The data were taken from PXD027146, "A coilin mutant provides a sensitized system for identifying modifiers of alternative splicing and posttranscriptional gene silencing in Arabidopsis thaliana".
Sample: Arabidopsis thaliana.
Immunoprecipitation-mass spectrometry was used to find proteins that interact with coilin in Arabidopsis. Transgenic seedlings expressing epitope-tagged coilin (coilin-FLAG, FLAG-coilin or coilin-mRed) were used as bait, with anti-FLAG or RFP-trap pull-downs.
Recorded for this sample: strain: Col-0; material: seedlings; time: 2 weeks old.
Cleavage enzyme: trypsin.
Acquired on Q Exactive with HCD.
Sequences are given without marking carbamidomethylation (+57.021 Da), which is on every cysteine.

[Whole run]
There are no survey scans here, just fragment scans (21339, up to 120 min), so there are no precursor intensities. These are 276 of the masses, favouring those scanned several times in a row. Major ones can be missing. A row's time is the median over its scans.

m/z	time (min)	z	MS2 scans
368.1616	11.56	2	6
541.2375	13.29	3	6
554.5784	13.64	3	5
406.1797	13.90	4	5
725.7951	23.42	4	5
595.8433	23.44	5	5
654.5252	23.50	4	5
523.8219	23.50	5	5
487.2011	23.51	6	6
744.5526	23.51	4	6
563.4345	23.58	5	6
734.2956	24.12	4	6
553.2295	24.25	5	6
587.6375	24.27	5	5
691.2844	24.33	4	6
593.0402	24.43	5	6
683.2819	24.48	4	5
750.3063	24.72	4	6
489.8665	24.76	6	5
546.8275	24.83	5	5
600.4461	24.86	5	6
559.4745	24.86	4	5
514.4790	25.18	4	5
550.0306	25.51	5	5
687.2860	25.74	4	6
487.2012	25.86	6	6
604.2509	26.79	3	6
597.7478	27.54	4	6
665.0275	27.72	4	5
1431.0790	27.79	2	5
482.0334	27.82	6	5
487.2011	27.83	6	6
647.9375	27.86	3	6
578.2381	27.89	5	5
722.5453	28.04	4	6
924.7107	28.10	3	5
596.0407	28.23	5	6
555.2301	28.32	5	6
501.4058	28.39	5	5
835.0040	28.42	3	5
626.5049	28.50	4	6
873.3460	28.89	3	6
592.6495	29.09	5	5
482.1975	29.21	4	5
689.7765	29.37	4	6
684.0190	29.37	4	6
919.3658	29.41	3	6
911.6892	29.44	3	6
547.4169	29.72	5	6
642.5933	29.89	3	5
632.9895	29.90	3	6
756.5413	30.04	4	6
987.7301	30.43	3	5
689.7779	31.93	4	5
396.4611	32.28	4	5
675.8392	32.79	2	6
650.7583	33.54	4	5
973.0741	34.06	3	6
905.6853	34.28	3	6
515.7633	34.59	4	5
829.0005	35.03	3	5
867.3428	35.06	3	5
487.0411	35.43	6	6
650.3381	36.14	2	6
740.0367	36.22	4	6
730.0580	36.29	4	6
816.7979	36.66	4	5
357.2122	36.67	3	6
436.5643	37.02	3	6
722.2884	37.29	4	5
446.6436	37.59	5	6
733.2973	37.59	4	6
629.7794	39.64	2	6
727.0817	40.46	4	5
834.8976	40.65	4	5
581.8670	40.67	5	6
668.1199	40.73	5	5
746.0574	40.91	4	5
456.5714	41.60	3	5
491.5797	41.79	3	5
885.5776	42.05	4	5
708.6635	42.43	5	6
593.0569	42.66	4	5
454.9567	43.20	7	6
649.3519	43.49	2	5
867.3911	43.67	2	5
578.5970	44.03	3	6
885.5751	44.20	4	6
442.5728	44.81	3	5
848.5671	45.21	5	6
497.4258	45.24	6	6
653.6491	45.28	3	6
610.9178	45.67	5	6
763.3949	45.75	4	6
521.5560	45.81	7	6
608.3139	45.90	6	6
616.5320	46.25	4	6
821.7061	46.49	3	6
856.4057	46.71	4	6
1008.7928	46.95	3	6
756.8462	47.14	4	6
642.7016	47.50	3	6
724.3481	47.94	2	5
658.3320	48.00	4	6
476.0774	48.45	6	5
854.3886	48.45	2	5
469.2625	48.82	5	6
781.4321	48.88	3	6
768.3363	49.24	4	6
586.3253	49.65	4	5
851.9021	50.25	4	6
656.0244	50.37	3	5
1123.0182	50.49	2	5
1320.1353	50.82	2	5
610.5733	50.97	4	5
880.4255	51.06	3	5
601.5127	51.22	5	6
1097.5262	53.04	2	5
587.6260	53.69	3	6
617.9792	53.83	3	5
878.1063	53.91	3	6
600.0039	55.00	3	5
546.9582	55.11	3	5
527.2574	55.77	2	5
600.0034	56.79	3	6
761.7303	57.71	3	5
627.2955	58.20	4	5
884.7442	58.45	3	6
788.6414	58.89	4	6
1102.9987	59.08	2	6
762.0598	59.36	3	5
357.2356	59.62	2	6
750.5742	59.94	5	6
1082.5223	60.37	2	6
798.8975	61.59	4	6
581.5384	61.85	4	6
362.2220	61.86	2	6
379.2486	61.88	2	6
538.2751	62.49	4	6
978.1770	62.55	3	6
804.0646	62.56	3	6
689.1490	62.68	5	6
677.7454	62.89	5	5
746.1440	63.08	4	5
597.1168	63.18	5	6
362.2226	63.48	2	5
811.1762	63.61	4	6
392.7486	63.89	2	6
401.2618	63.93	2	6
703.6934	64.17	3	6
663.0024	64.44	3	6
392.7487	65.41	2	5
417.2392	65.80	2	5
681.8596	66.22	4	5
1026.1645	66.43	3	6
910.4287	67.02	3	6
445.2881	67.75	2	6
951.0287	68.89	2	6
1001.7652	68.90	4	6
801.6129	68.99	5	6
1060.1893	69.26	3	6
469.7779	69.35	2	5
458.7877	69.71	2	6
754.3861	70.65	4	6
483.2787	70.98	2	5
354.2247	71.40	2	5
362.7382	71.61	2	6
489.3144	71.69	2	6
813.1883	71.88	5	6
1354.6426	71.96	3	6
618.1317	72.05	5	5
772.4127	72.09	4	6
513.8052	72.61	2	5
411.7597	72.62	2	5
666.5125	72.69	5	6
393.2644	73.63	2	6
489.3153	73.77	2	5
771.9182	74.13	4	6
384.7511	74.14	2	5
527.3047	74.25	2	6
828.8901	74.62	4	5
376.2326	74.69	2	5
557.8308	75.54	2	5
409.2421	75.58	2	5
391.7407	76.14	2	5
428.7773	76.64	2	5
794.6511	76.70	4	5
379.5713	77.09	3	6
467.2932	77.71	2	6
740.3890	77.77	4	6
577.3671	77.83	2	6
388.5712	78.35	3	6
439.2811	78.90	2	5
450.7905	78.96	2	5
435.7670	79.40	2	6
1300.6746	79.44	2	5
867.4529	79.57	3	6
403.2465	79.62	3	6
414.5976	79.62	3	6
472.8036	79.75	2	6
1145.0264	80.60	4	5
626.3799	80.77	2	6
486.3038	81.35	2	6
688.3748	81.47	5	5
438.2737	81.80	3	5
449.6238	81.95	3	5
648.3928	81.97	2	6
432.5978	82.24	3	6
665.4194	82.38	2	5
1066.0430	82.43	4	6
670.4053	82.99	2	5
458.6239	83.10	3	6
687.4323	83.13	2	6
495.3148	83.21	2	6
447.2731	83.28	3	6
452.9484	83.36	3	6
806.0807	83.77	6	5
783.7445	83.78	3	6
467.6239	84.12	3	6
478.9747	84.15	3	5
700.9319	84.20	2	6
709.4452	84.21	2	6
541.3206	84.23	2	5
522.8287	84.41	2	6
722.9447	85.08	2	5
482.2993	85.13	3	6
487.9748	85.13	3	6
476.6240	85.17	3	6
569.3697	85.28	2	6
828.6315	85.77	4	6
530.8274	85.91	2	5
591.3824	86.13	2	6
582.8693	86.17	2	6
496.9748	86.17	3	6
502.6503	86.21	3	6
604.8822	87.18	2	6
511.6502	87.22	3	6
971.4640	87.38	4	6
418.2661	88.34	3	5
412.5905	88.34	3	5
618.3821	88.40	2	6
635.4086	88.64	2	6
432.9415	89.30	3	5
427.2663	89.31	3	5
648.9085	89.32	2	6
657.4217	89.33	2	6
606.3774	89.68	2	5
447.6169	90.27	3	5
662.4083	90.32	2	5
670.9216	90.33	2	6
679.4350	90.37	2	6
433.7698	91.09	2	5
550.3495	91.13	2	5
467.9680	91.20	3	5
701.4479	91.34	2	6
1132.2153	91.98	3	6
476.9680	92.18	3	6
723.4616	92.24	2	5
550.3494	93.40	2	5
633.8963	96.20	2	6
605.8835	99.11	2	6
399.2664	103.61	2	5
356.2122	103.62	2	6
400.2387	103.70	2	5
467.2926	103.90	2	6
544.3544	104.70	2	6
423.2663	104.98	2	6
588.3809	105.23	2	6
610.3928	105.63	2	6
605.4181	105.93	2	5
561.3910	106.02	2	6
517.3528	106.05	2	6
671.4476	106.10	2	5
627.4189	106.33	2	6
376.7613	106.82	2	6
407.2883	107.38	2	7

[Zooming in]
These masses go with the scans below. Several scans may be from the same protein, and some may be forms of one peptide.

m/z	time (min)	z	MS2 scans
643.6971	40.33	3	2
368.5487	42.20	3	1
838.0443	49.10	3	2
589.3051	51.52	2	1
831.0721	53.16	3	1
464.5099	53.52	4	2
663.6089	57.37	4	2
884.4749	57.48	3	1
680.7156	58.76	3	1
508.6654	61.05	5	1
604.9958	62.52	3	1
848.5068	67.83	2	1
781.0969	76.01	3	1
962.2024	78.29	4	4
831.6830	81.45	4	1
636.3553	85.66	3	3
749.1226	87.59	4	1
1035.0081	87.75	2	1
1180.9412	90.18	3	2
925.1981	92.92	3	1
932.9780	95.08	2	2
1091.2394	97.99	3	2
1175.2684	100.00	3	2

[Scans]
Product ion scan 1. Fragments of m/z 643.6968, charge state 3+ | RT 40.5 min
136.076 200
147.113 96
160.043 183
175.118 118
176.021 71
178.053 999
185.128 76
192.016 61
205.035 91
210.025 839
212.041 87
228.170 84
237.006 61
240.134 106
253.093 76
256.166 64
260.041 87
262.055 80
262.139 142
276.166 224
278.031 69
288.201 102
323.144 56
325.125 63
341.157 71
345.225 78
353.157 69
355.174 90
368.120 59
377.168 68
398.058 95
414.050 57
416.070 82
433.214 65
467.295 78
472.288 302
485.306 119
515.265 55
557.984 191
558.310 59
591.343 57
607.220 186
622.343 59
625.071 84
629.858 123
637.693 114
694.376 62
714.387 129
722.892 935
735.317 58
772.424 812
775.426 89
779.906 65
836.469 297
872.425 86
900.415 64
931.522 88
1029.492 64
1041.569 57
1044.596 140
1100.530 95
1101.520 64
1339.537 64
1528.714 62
Fragment assignments:
175.118  y1
276.166  y2
472.288  y8^2
629.858  y11^2
694.376  y12^2
722.892  y13^2
836.469  y15^2
557.984  y15^3
485.306  b5
772.424  b8
714.387  y6-17
1041.569  y9-17
240.134  b3-18
467.295  b5-18
637.693  parent-18^3
Peptide call: GTVKVGETVDLVGLRETR (0.90)
From: Elongation factor Tu, chloroplastic (TUFA, P17745)

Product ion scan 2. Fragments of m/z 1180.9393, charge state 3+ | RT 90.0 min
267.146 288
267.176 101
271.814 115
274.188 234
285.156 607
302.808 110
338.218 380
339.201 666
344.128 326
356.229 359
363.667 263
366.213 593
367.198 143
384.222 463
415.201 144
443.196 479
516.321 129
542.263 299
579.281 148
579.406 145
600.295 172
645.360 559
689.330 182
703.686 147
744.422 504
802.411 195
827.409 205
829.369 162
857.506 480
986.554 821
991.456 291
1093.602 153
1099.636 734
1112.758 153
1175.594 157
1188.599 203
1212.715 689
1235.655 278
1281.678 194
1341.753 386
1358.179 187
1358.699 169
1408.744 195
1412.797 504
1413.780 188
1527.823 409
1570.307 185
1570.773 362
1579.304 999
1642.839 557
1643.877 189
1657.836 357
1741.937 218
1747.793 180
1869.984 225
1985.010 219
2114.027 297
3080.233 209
Fragment assignments:
274.188  y2
516.321  y4
645.360  y5
744.422  y6
857.506  y7
986.554  y8
1099.636  y9
1212.715  y10
1341.753  y11
1412.797  y12
1527.823  y13
1642.839  y14
1741.937  y15
1869.984  y16
1985.010  y17
2114.027  y18
1579.304  y27^2
285.156  b3
384.222  b4
1570.307  y27-18^2
1570.773  y27-17^2
267.146  b3-18
366.213  b4-18
367.198  b4-17
579.281  b6-17
1281.678  b12-18
827.409  b15-18^2
356.229  a4
344.128  int(PDM)
443.196  int(VPDM)
542.263  int(PDMVV)
689.330  int(PDMVVF)
Peptide call: QVGVPDMVVFLNKEDQVDDAELLELVELEVR (0.99)
From: Elongation factor Tu, chloroplastic (TUFA, P17745)

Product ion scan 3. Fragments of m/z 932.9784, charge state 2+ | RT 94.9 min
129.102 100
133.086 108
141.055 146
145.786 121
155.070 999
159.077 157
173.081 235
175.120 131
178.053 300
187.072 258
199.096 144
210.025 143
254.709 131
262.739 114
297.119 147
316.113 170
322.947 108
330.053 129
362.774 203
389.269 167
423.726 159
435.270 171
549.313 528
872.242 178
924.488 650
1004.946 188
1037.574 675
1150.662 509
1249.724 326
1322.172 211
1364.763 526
Fragment assignments:
175.120  y1
435.270  y3
549.313  y4
924.488  y7
1037.574  y8
1150.662  y9
1249.724  y10
1364.763  y11
187.072  b2
316.113  b3
159.077  a2
Peptide call: DAEGQDVLLFIDNIFR (0.99)
From: ATP synthase subunit beta-1, mitochondrial (At5g08670, P83483) (or a close relative)

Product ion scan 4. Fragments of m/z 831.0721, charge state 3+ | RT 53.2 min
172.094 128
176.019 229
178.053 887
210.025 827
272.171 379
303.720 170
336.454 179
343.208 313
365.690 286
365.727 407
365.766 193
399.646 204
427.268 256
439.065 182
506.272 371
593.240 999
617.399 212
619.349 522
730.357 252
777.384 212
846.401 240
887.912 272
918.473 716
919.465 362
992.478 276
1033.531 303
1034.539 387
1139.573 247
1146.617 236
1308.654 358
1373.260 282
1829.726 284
Fragment assignments:
272.171  y2
343.208  y3
506.272  y4
619.349  y5
918.473  y8
777.384  b6
1034.539  b9
846.401  b7-18
Peptide call: YTRDQISVAFGDGYGNQIYAPR (0.90)
From: Embryo-specific protein ATS3B (ATS3B, Q6NPM5)

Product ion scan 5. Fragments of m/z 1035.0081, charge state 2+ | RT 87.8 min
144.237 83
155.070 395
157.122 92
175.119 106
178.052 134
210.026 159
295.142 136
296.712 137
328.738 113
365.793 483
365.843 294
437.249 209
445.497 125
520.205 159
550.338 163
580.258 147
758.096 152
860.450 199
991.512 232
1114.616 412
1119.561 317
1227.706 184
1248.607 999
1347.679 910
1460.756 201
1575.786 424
Fragment assignments:
175.119  y1
437.249  y3
550.338  y4
860.450  y6
991.512  y7
1119.561  y8
1248.607  y9
1347.679  y10
1460.756  y11
1575.786  y12
Peptide call: AASTYDLVEQMFYLYVR (0.99)
From: FT-interacting protein 1 (FTIP1, Q9FL59)

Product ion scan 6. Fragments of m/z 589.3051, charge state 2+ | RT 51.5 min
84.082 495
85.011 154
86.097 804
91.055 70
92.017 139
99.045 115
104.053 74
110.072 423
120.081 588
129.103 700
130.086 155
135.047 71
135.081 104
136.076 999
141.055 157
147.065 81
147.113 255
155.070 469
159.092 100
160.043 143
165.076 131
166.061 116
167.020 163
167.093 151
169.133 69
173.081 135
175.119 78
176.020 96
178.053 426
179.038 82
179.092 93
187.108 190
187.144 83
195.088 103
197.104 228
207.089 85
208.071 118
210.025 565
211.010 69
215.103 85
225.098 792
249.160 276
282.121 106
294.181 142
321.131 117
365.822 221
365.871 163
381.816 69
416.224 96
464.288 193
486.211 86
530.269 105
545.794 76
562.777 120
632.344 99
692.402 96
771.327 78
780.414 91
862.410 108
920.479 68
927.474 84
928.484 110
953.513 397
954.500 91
Fragment assignments:
147.113  y1
294.181  y2
464.288  y4
692.402  y6
953.513  y9
545.794  y10^2
225.098  b2
282.121  b3
486.211  b5
129.103  y1-18
130.086  y1-17
207.089  b2-18
321.131  b4-18
197.104  a2
84.082  immonium K-17
86.097  immonium L/I
110.072  immonium H
120.081  immonium F
Peptide call: SHGGFLDGLFK (0.99)
From: Filaggrin-like protein (PARCL, Q9C7W1)

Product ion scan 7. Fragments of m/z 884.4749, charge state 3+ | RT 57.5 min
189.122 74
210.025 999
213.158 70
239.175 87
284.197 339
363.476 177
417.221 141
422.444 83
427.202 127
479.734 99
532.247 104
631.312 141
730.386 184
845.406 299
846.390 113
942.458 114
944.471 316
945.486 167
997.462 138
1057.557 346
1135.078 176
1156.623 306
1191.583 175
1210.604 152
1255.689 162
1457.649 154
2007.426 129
Fragment assignments:
417.221  y3
532.247  y4
631.312  y5
730.386  y6
845.406  y7
944.471  y8
1057.557  y9
1156.623  y10
1255.689  y11
1135.078  y20^2
284.197  b3
213.158  int(LV)
Peptide call: VALVNYGEDHGKLVVIVDVVDQNR (0.90)
From: Large ribosomal subunit protein eL14y (RPL14B, Q9T043)

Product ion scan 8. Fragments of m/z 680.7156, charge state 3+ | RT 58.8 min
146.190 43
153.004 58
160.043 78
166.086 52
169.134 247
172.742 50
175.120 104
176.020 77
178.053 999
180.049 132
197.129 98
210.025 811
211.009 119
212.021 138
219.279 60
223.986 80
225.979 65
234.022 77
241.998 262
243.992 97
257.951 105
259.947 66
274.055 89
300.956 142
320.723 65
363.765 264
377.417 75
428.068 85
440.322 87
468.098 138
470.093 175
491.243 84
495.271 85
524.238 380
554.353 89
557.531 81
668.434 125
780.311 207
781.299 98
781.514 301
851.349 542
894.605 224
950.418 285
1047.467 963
Fragment assignments:
175.120  y1
491.243  y4
780.311  y6
851.349  y7
950.418  y8
1047.467  y9
524.238  y9^2
440.322  b4
668.434  b6
781.514  b7
894.605  b8
Peptide call: VKIVVELIVPVACEQGMR (0.99)
From: Elongation factor Tu, chloroplastic (TUFA, P17745)

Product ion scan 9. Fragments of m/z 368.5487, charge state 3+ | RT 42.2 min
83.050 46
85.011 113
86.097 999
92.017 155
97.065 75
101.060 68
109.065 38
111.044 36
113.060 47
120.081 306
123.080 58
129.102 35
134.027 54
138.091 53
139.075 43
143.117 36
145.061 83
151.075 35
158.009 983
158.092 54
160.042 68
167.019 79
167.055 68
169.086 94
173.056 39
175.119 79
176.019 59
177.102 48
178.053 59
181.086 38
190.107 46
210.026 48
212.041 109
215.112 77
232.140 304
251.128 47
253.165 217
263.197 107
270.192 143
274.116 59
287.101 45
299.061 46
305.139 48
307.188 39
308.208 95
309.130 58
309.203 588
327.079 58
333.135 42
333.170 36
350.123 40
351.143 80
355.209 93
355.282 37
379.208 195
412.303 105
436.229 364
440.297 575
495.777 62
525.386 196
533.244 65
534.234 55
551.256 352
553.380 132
Fragment assignments:
175.119  y1
232.140  y2
379.208  y3
190.107  y3^2
436.229  y4
495.777  y9^2
158.092  y1-17
215.112  y2-17
86.097  immonium L/I
120.081  immonium F
Peptide call: LADRVLGFGR (0.99)
From: Pectate lyase (AN1_LOCUS1561, A0A654EBD6)

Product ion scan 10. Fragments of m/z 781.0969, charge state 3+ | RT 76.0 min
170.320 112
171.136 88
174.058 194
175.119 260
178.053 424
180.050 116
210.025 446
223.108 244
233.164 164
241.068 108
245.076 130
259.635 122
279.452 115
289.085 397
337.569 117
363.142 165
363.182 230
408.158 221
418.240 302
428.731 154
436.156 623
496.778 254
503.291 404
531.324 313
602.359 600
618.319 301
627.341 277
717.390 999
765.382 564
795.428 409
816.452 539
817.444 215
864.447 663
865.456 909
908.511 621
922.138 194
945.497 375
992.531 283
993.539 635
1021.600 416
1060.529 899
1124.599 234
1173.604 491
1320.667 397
Fragment assignments:
175.119  y1
418.240  y4
531.324  y5
602.359  y6
717.390  y7
816.452  y8
945.497  y9
1060.529  y10
1173.604  y11
1320.667  y12
627.341  b6
795.428  b8
908.511  b9
1021.600  b10
245.076  int(DE)
Peptide call: LAKENAPAIIFIDEVDAIATAR (0.99)
From: 26S proteasome regulatory subunit 6B homolog (RPT3, Q9SEI4)

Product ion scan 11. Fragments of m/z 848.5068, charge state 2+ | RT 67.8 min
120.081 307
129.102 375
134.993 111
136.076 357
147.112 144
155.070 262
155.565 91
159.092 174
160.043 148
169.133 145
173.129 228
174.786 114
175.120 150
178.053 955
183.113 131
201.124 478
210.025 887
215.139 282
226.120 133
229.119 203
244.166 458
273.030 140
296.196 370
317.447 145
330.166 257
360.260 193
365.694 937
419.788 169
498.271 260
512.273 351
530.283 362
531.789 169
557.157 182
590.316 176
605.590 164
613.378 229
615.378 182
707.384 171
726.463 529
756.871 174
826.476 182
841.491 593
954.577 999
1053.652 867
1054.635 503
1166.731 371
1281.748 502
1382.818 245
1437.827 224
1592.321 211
Fragment assignments:
147.112  y1
244.166  y2
613.378  y5
726.463  y6
841.491  y7
954.577  y8
1053.652  y9
1166.731  y10
1281.748  y11
1382.818  y12
201.124  b2
530.283  b5
129.102  y1-18
183.113  b2-18
296.196  b3-18
512.273  b5-18
173.129  a2
215.139  int(LT)
229.119  int(DI)
330.166  int(LTD)
Peptide call: LSLTDIVIDINRVPK (0.99)
From: Large ribosomal subunit protein eL14y (RPL14B, Q9T043) (or a close relative)

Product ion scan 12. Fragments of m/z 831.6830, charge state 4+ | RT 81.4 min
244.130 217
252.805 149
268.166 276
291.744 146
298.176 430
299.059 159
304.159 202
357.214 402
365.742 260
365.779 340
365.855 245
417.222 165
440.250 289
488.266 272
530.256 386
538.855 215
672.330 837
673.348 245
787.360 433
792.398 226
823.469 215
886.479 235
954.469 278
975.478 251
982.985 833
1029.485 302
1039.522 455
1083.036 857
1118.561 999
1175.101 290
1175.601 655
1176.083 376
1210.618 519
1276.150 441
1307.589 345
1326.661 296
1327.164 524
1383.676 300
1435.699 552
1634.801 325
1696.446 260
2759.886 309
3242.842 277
Fragment assignments:
304.159  y2
530.256  y4
672.330  y6
787.360  y7
1029.485  y9
1634.801  y14
954.469  y17^2
982.985  y18^2
1039.522  y19^2
1083.036  y20^2
1118.561  y21^2
1175.101  y22^2
1210.618  y23^2
1276.150  y24^2
1326.661  y25^2
488.266  b5
298.176  b3-18
886.479  b9-18
244.130  int(TAA)
357.214  int(LTAA)
1175.601  y22^2 M+1
1327.164  y25^2 M+1
Peptide call: TTLTAALTMALASIGSSVAKKYDEIDAAPEER (0.99)
From: Elongation factor Tu, chloroplastic (TUFA, P17745)

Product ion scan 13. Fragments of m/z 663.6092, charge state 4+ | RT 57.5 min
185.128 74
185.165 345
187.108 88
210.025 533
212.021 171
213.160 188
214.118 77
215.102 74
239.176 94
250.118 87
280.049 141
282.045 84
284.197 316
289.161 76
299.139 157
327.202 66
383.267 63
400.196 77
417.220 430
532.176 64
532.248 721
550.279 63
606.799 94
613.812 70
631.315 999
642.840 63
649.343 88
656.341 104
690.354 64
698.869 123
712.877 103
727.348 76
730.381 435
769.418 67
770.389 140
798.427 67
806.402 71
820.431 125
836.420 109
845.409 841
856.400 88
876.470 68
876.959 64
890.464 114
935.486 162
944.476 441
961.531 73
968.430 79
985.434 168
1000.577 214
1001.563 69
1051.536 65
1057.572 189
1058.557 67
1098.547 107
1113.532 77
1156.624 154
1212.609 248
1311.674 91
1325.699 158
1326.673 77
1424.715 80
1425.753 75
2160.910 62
Same neutral mass as scan 7, in a different charge state and at about the same time. The peaks in common include scan 7's y3, y4, y5, y6, y7, y8, y9 and y10.
Fragment assignments:
289.161  y2
417.220  y3
532.248  y4
631.315  y5
730.381  y6
845.409  y7
944.476  y8
1057.572  y9
1156.624  y10
284.197  b3
383.267  b4
698.869  b13^2
961.531  b18^2
400.196  y3-17
690.354  b13-17^2
185.128  int(AL)
185.165  int(LV-28)
187.108  int(VD-28)
213.160  int(LV)
214.118  int(VN)
215.102  int(VD)
327.202  int(LVN)
Peptide call: VALVNYGEDHGKLVVIVDVVDQNR (0.98)
From: Large ribosomal subunit protein eL14y (RPL14B, Q9T043)

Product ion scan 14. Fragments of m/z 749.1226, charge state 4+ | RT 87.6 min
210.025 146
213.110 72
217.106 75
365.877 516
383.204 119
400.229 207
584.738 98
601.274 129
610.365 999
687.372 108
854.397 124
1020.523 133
Fragment assignments:
400.229  y3
610.365  y5
601.274  b5
854.397  b14^2
383.204  y3-17
Peptide call: GDNKWVDKIYELMDAVDDYIPIPQR (0.60); or none of these (0.40)
From: Elongation factor Tu, chloroplastic (TUFA, P17745), if the peptide is right

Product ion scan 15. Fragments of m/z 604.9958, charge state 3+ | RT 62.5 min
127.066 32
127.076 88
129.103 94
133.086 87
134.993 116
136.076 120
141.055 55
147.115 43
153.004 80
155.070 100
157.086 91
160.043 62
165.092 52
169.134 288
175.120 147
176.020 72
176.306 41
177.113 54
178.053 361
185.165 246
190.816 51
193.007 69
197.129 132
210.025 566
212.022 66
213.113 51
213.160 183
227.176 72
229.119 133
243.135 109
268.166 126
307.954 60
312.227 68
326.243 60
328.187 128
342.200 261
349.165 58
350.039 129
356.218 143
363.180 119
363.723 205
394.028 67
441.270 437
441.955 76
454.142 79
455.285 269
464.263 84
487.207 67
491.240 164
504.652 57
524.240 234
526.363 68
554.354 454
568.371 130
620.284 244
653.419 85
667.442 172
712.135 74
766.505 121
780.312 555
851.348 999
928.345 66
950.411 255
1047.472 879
Against scan 8, this peptide measures about 227.16 Da lighter. Recurring here: that scan's y1, y4, y6, y7, y8, y9 and y9^2. Shifted by that mass: scan 8's b4 to 213.160 (b2 here), b6 to 441.270 (b4 here), b7 to 554.354 (b5 here), b8 to 667.442 (b6 here).
Fragment assignments:
175.120  y1
363.180  y3
491.240  y4
620.284  y5
780.312  y6
851.348  y7
950.411  y8
1047.472  y9
524.240  y9^2
213.160  b2
312.227  b3
441.270  b4
554.354  b5
667.442  b6
766.505  b7
185.165  a2
526.363  a5
169.134  int(VP-28)
197.129  int(VP)
227.176  int(LI)
229.119  int(VE)
243.135  int(EL)
268.166  int(PVA)
326.243  int(LIV)
328.187  int(VVE)
342.200  int(VEL)
356.218  int(ELI)
455.285  int(VELI)
Peptide call: IVVELIVPVACEQGMR (0.99)
From: Elongation factor Tu, chloroplastic (TUFA, P17745)

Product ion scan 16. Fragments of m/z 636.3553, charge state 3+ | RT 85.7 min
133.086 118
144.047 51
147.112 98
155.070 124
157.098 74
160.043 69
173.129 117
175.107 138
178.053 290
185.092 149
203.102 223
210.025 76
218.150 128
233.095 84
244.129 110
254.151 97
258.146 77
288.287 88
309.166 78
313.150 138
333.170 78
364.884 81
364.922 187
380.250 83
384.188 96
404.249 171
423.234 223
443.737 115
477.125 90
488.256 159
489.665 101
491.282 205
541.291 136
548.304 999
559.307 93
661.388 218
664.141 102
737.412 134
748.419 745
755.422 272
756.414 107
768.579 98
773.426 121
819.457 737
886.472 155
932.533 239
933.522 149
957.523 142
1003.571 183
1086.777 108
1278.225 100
Fragment assignments:
147.112  y1
218.150  y2
404.249  y4
491.282  y5
548.304  y6
661.388  y7
748.419  y8
819.457  y9
932.533  y10
1003.571  y11
203.102  b2
559.307  b6
737.412  y16-17^2
185.092  b2-18
541.291  b6-18
755.422  b8-18
886.472  b9-18
175.107  a2
233.095  int(TM)
244.129  int(TAA)
258.146  int(SIG)
Peptide call: TTLTAALTMALASIGSSVAK (0.99)
From: Elongation factor Tu, chloroplastic (TUFA, P17745)

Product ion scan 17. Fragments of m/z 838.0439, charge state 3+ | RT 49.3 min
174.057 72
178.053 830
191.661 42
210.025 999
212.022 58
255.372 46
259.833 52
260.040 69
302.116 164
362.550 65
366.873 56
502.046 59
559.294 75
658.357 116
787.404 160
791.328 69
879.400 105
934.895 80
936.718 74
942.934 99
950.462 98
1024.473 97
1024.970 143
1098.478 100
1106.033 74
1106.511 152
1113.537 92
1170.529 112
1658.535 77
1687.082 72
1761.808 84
Fragment assignments:
559.294  y5
658.357  y6
787.404  y7
950.462  y8
1113.537  y9
942.934  y15^2
1024.473  y16^2
174.057  b1
302.116  b2
1024.970  y16^2 M+1
Peptide call: (+42.01)-MQYYENREKDYYEVAQGQR (0.99)
From: Filaggrin-like protein (PARCL, Q9C7W1)

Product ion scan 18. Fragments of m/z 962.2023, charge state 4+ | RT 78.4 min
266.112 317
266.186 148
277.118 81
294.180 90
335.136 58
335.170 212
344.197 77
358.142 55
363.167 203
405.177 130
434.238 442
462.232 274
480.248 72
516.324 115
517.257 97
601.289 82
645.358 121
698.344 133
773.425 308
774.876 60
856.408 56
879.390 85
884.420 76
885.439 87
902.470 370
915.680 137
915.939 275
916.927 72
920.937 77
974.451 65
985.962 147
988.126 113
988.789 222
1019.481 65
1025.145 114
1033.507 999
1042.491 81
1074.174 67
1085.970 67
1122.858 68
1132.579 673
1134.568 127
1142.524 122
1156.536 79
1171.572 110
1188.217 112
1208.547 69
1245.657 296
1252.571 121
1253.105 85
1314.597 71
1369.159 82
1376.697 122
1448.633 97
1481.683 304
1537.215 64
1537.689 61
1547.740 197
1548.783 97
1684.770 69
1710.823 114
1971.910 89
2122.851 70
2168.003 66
Fragment assignments:
516.324  y4
645.358  y5
773.425  y6
902.470  y7
1033.507  y8
517.257  y8^2
1132.579  y9
1245.657  y10
1376.697  y11
1547.740  y13
1710.823  y14
985.962  y16^2
1042.491  y17^2
1481.683  y24^2
988.126  y24^3
1122.858  y27^3
1188.217  y29^3
915.680  y30^4
480.248  b5
884.420  b8
1537.215  b26^2
885.439  y7-17
266.112  b3-18
363.167  b4-18
462.232  b5-18
277.118  int(FE)
294.180  int(PPV)
335.136  int(YGN)
344.197  int(PVF)
358.142  int(PEM)
405.177  int(FEQ)
698.344  int(PPVFEQ)
Peptide call: EGPPVFEQPEMTYEKLMEYGNMLVMEQENVKR (0.90)
From: Ribulose bisphosphate carboxylase/oxygenase activase, chloroplastic (RCA, P10896)

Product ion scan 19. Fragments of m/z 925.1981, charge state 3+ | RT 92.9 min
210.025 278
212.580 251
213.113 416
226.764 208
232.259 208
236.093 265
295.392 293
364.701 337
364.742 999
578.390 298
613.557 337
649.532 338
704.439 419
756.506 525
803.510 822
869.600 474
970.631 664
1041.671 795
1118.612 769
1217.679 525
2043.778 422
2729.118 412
Fragment assignments:
756.506  y6
869.600  y7
970.631  y8
1041.671  y9
704.439  b6
803.510  b7
1118.612  b10
1217.679  b11
Peptide call: (-17.03)-QRPLLIVAEDVESDALATLILNKLR (0.90)
From: Chaperonin CPN60-like 1, mitochondrial (At2g33210, Q8L7B5)

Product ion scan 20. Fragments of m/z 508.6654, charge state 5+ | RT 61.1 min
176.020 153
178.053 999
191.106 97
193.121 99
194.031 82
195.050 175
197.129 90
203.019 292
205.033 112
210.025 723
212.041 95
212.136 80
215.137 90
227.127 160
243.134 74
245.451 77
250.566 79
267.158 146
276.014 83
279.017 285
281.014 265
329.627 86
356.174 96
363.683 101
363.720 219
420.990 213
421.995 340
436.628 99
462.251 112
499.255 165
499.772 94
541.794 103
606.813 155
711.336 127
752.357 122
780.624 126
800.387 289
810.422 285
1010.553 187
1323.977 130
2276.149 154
Fragment assignments:
810.422  y6
462.251  y7^2
1010.553  y8
606.813  y10^2
499.255  b6
800.387  b9
711.336  b8-18
356.174  b8-18^2
Peptide call: AGNKGAETALTALEMASLFEHHLK (0.90)
From: 6,7-dimethyl-8-ribityllumazine synthase, chloroplastic (At2g44050, O80575)

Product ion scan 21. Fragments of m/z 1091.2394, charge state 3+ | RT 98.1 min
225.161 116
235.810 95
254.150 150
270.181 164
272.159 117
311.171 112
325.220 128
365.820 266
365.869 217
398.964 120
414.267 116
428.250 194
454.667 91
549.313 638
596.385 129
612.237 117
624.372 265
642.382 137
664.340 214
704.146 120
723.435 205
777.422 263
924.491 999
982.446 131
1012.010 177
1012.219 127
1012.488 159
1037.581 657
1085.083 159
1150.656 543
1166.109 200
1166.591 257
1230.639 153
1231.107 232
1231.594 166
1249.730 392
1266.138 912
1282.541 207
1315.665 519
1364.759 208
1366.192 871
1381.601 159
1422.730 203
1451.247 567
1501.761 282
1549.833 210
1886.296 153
Relative to scan 3, this peptide measures about 1406.75 Da heavier. Shared peaks include scan 3's y4, y7, y8, y9, y10 and y11.
Fragment assignments:
549.313  y4
664.340  y5
777.422  y6
924.491  y7
1037.581  y8
1150.656  y9
1249.730  y10
1364.759  y11
1549.833  y13
1266.138  y21^2
1315.665  y22^2
1366.192  y23^2
1422.730  y24^2
1451.247  y25^2
1501.761  y26^2
270.181  b3
428.250  b5
642.382  b7
624.372  b7-18
723.435  b8-18
254.150  int(GLT-18)
272.159  int(GLT)
Peptide call: VGLTGLTVAEYFRDAEGQDVLLFIDNIFR (0.99)
From: ATP synthase subunit beta-1, mitochondrial (At5g08670, P83483) (or a close relative)

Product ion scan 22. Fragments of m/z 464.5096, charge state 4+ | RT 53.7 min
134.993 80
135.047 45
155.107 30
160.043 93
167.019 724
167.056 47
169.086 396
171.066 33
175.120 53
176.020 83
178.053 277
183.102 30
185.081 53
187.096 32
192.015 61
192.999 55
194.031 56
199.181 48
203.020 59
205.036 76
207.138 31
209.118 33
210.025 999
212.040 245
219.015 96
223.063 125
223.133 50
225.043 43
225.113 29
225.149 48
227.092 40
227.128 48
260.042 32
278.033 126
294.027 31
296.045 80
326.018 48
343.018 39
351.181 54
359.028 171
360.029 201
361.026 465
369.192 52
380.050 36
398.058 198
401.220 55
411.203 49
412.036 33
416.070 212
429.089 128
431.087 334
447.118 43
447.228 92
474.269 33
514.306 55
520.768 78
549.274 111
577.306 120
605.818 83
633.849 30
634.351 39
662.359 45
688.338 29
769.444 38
Fragment assignments: none made
Peptide call: no peptide assigned

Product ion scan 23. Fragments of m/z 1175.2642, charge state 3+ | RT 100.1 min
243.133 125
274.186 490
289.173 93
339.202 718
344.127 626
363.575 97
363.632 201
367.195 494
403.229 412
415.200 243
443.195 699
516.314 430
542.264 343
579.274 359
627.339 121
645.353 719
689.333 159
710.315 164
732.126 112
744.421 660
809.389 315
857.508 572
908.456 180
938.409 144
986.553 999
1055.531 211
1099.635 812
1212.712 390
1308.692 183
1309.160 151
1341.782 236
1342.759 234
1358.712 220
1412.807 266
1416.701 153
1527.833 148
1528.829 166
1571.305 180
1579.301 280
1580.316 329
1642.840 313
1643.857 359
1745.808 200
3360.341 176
Relative to scan 2, this peptide measures about 17.03 Da lighter. Recurring here: that scan's y8, y9, y10, y11, y12, y13, y14 and y27^2. Moved by the same mass: scan 2's b4 to 367.195.
Fragment assignments:
274.186  y2
403.229  y3
516.314  y4
645.353  y5
744.421  y6
857.508  y7
986.553  y8
1099.635  y9
1212.712  y10
1341.782  y11
1412.807  y12
1527.833  y13
1642.840  y14
1308.692  y22^2
1579.301  y27^2
367.195  b4
579.274  b6
710.315  b7
809.389  b8
908.456  b9
1055.531  b10
627.339  y5-18
339.202  a4
243.133  int(EL)
344.127  int(PDM)
443.195  int(VPDM)
542.264  int(PDMVV)
689.333  int(PDMVVF)
1528.829  y13 M+1
1643.857  y14 M+1
Peptide call: (-17.03)-QVGVPDMVVFLNKEDQVDDAELLELVELEVR (0.99)
From: Elongation factor Tu, chloroplastic (TUFA, P17745)

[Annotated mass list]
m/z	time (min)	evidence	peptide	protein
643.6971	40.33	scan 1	GTVKVGETVDLVGLRETR	TUFA
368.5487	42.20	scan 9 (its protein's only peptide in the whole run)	LADRVLGFGR	Pectate lyase (A0A654EBD6) (rests on one peptide)
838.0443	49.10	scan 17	(+42.01)-MQYYENREKDYYEVAQGQR	PARCL
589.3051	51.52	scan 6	SHGGFLDGLFK	PARCL
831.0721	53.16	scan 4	YTRDQISVAFGDGYGNQIYAPR	ATS3B
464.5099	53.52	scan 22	no label	-
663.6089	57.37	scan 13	VALVNYGEDHGKLVVIVDVVDQNR	RPL14B
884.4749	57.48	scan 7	VALVNYGEDHGKLVVIVDVVDQNR	RPL14B
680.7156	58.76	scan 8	VKIVVELIVPVACEQGMR	TUFA
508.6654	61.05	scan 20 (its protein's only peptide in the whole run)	AGNKGAETALTALEMASLFEHHLK	At2g44050 (rests on one peptide)
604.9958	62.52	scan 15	IVVELIVPVACEQGMR	TUFA
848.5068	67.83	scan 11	LSLTDIVIDINRVPK	RPL14B (or a close relative)
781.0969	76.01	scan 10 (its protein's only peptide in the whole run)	LAKENAPAIIFIDEVDAIATAR	RPT3 (rests on one peptide)
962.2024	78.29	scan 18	EGPPVFEQPEMTYEKLMEYGNMLVMEQENVKR	RCA
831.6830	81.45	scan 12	TTLTAALTMALASIGSSVAKKYDEIDAAPEER	TUFA
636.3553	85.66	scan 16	TTLTAALTMALASIGSSVAK	TUFA
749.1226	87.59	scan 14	GDNKWVDKIYELMDAVDDYIPIPQR (uncertain)	TUFA, if the peptide is right
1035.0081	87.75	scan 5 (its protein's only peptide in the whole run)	AASTYDLVEQMFYLYVR	FTIP1 (rests on one peptide)
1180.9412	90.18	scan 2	QVGVPDMVVFLNKEDQVDDAELLELVELEVR	TUFA
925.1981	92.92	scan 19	(-17.03)-QRPLLIVAEDVESDALATLILNKLR	At2g33210
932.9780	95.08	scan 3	DAEGQDVLLFIDNIFR	At5g08670 (or a close relative)
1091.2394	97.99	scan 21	VGLTGLTVAEYFRDAEGQDVLLFIDNIFR	At5g08670 (or a close relative)
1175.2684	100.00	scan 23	(-17.03)-QVGVPDMVVFLNKEDQVDDAELLELVELEVR	TUFA

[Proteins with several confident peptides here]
- Scans 1, 2, 8, 12, 15, 16 and 23: 6 peptides of Elongation factor Tu, chloroplastic (TUFA, P17745). These scans cover residues 93-124, 192-222, 312-329 and 439-456 of its 476 residues. Scan 14 may belong here too.
- Scans 3 and 21: 2 peptides of ATP synthase subunit beta-1, mitochondrial (At5g08670, P83483). These scans cover residues 309-337 of its 556 residues. Each could also come from a close relative.
- Scans 6 and 17: 2 peptides of Filaggrin-like protein (PARCL, Q9C7W1). These scans cover residues 1-19 and 77-87 of its 178 residues.
- Scans 7, 11 and 13: 2 peptides of Large ribosomal subunit protein eL14y (RPL14B, Q9T043). These scans cover residues 12-35 and 53-67 of its 134 residues. 1 of the peptides could also come from a close relative.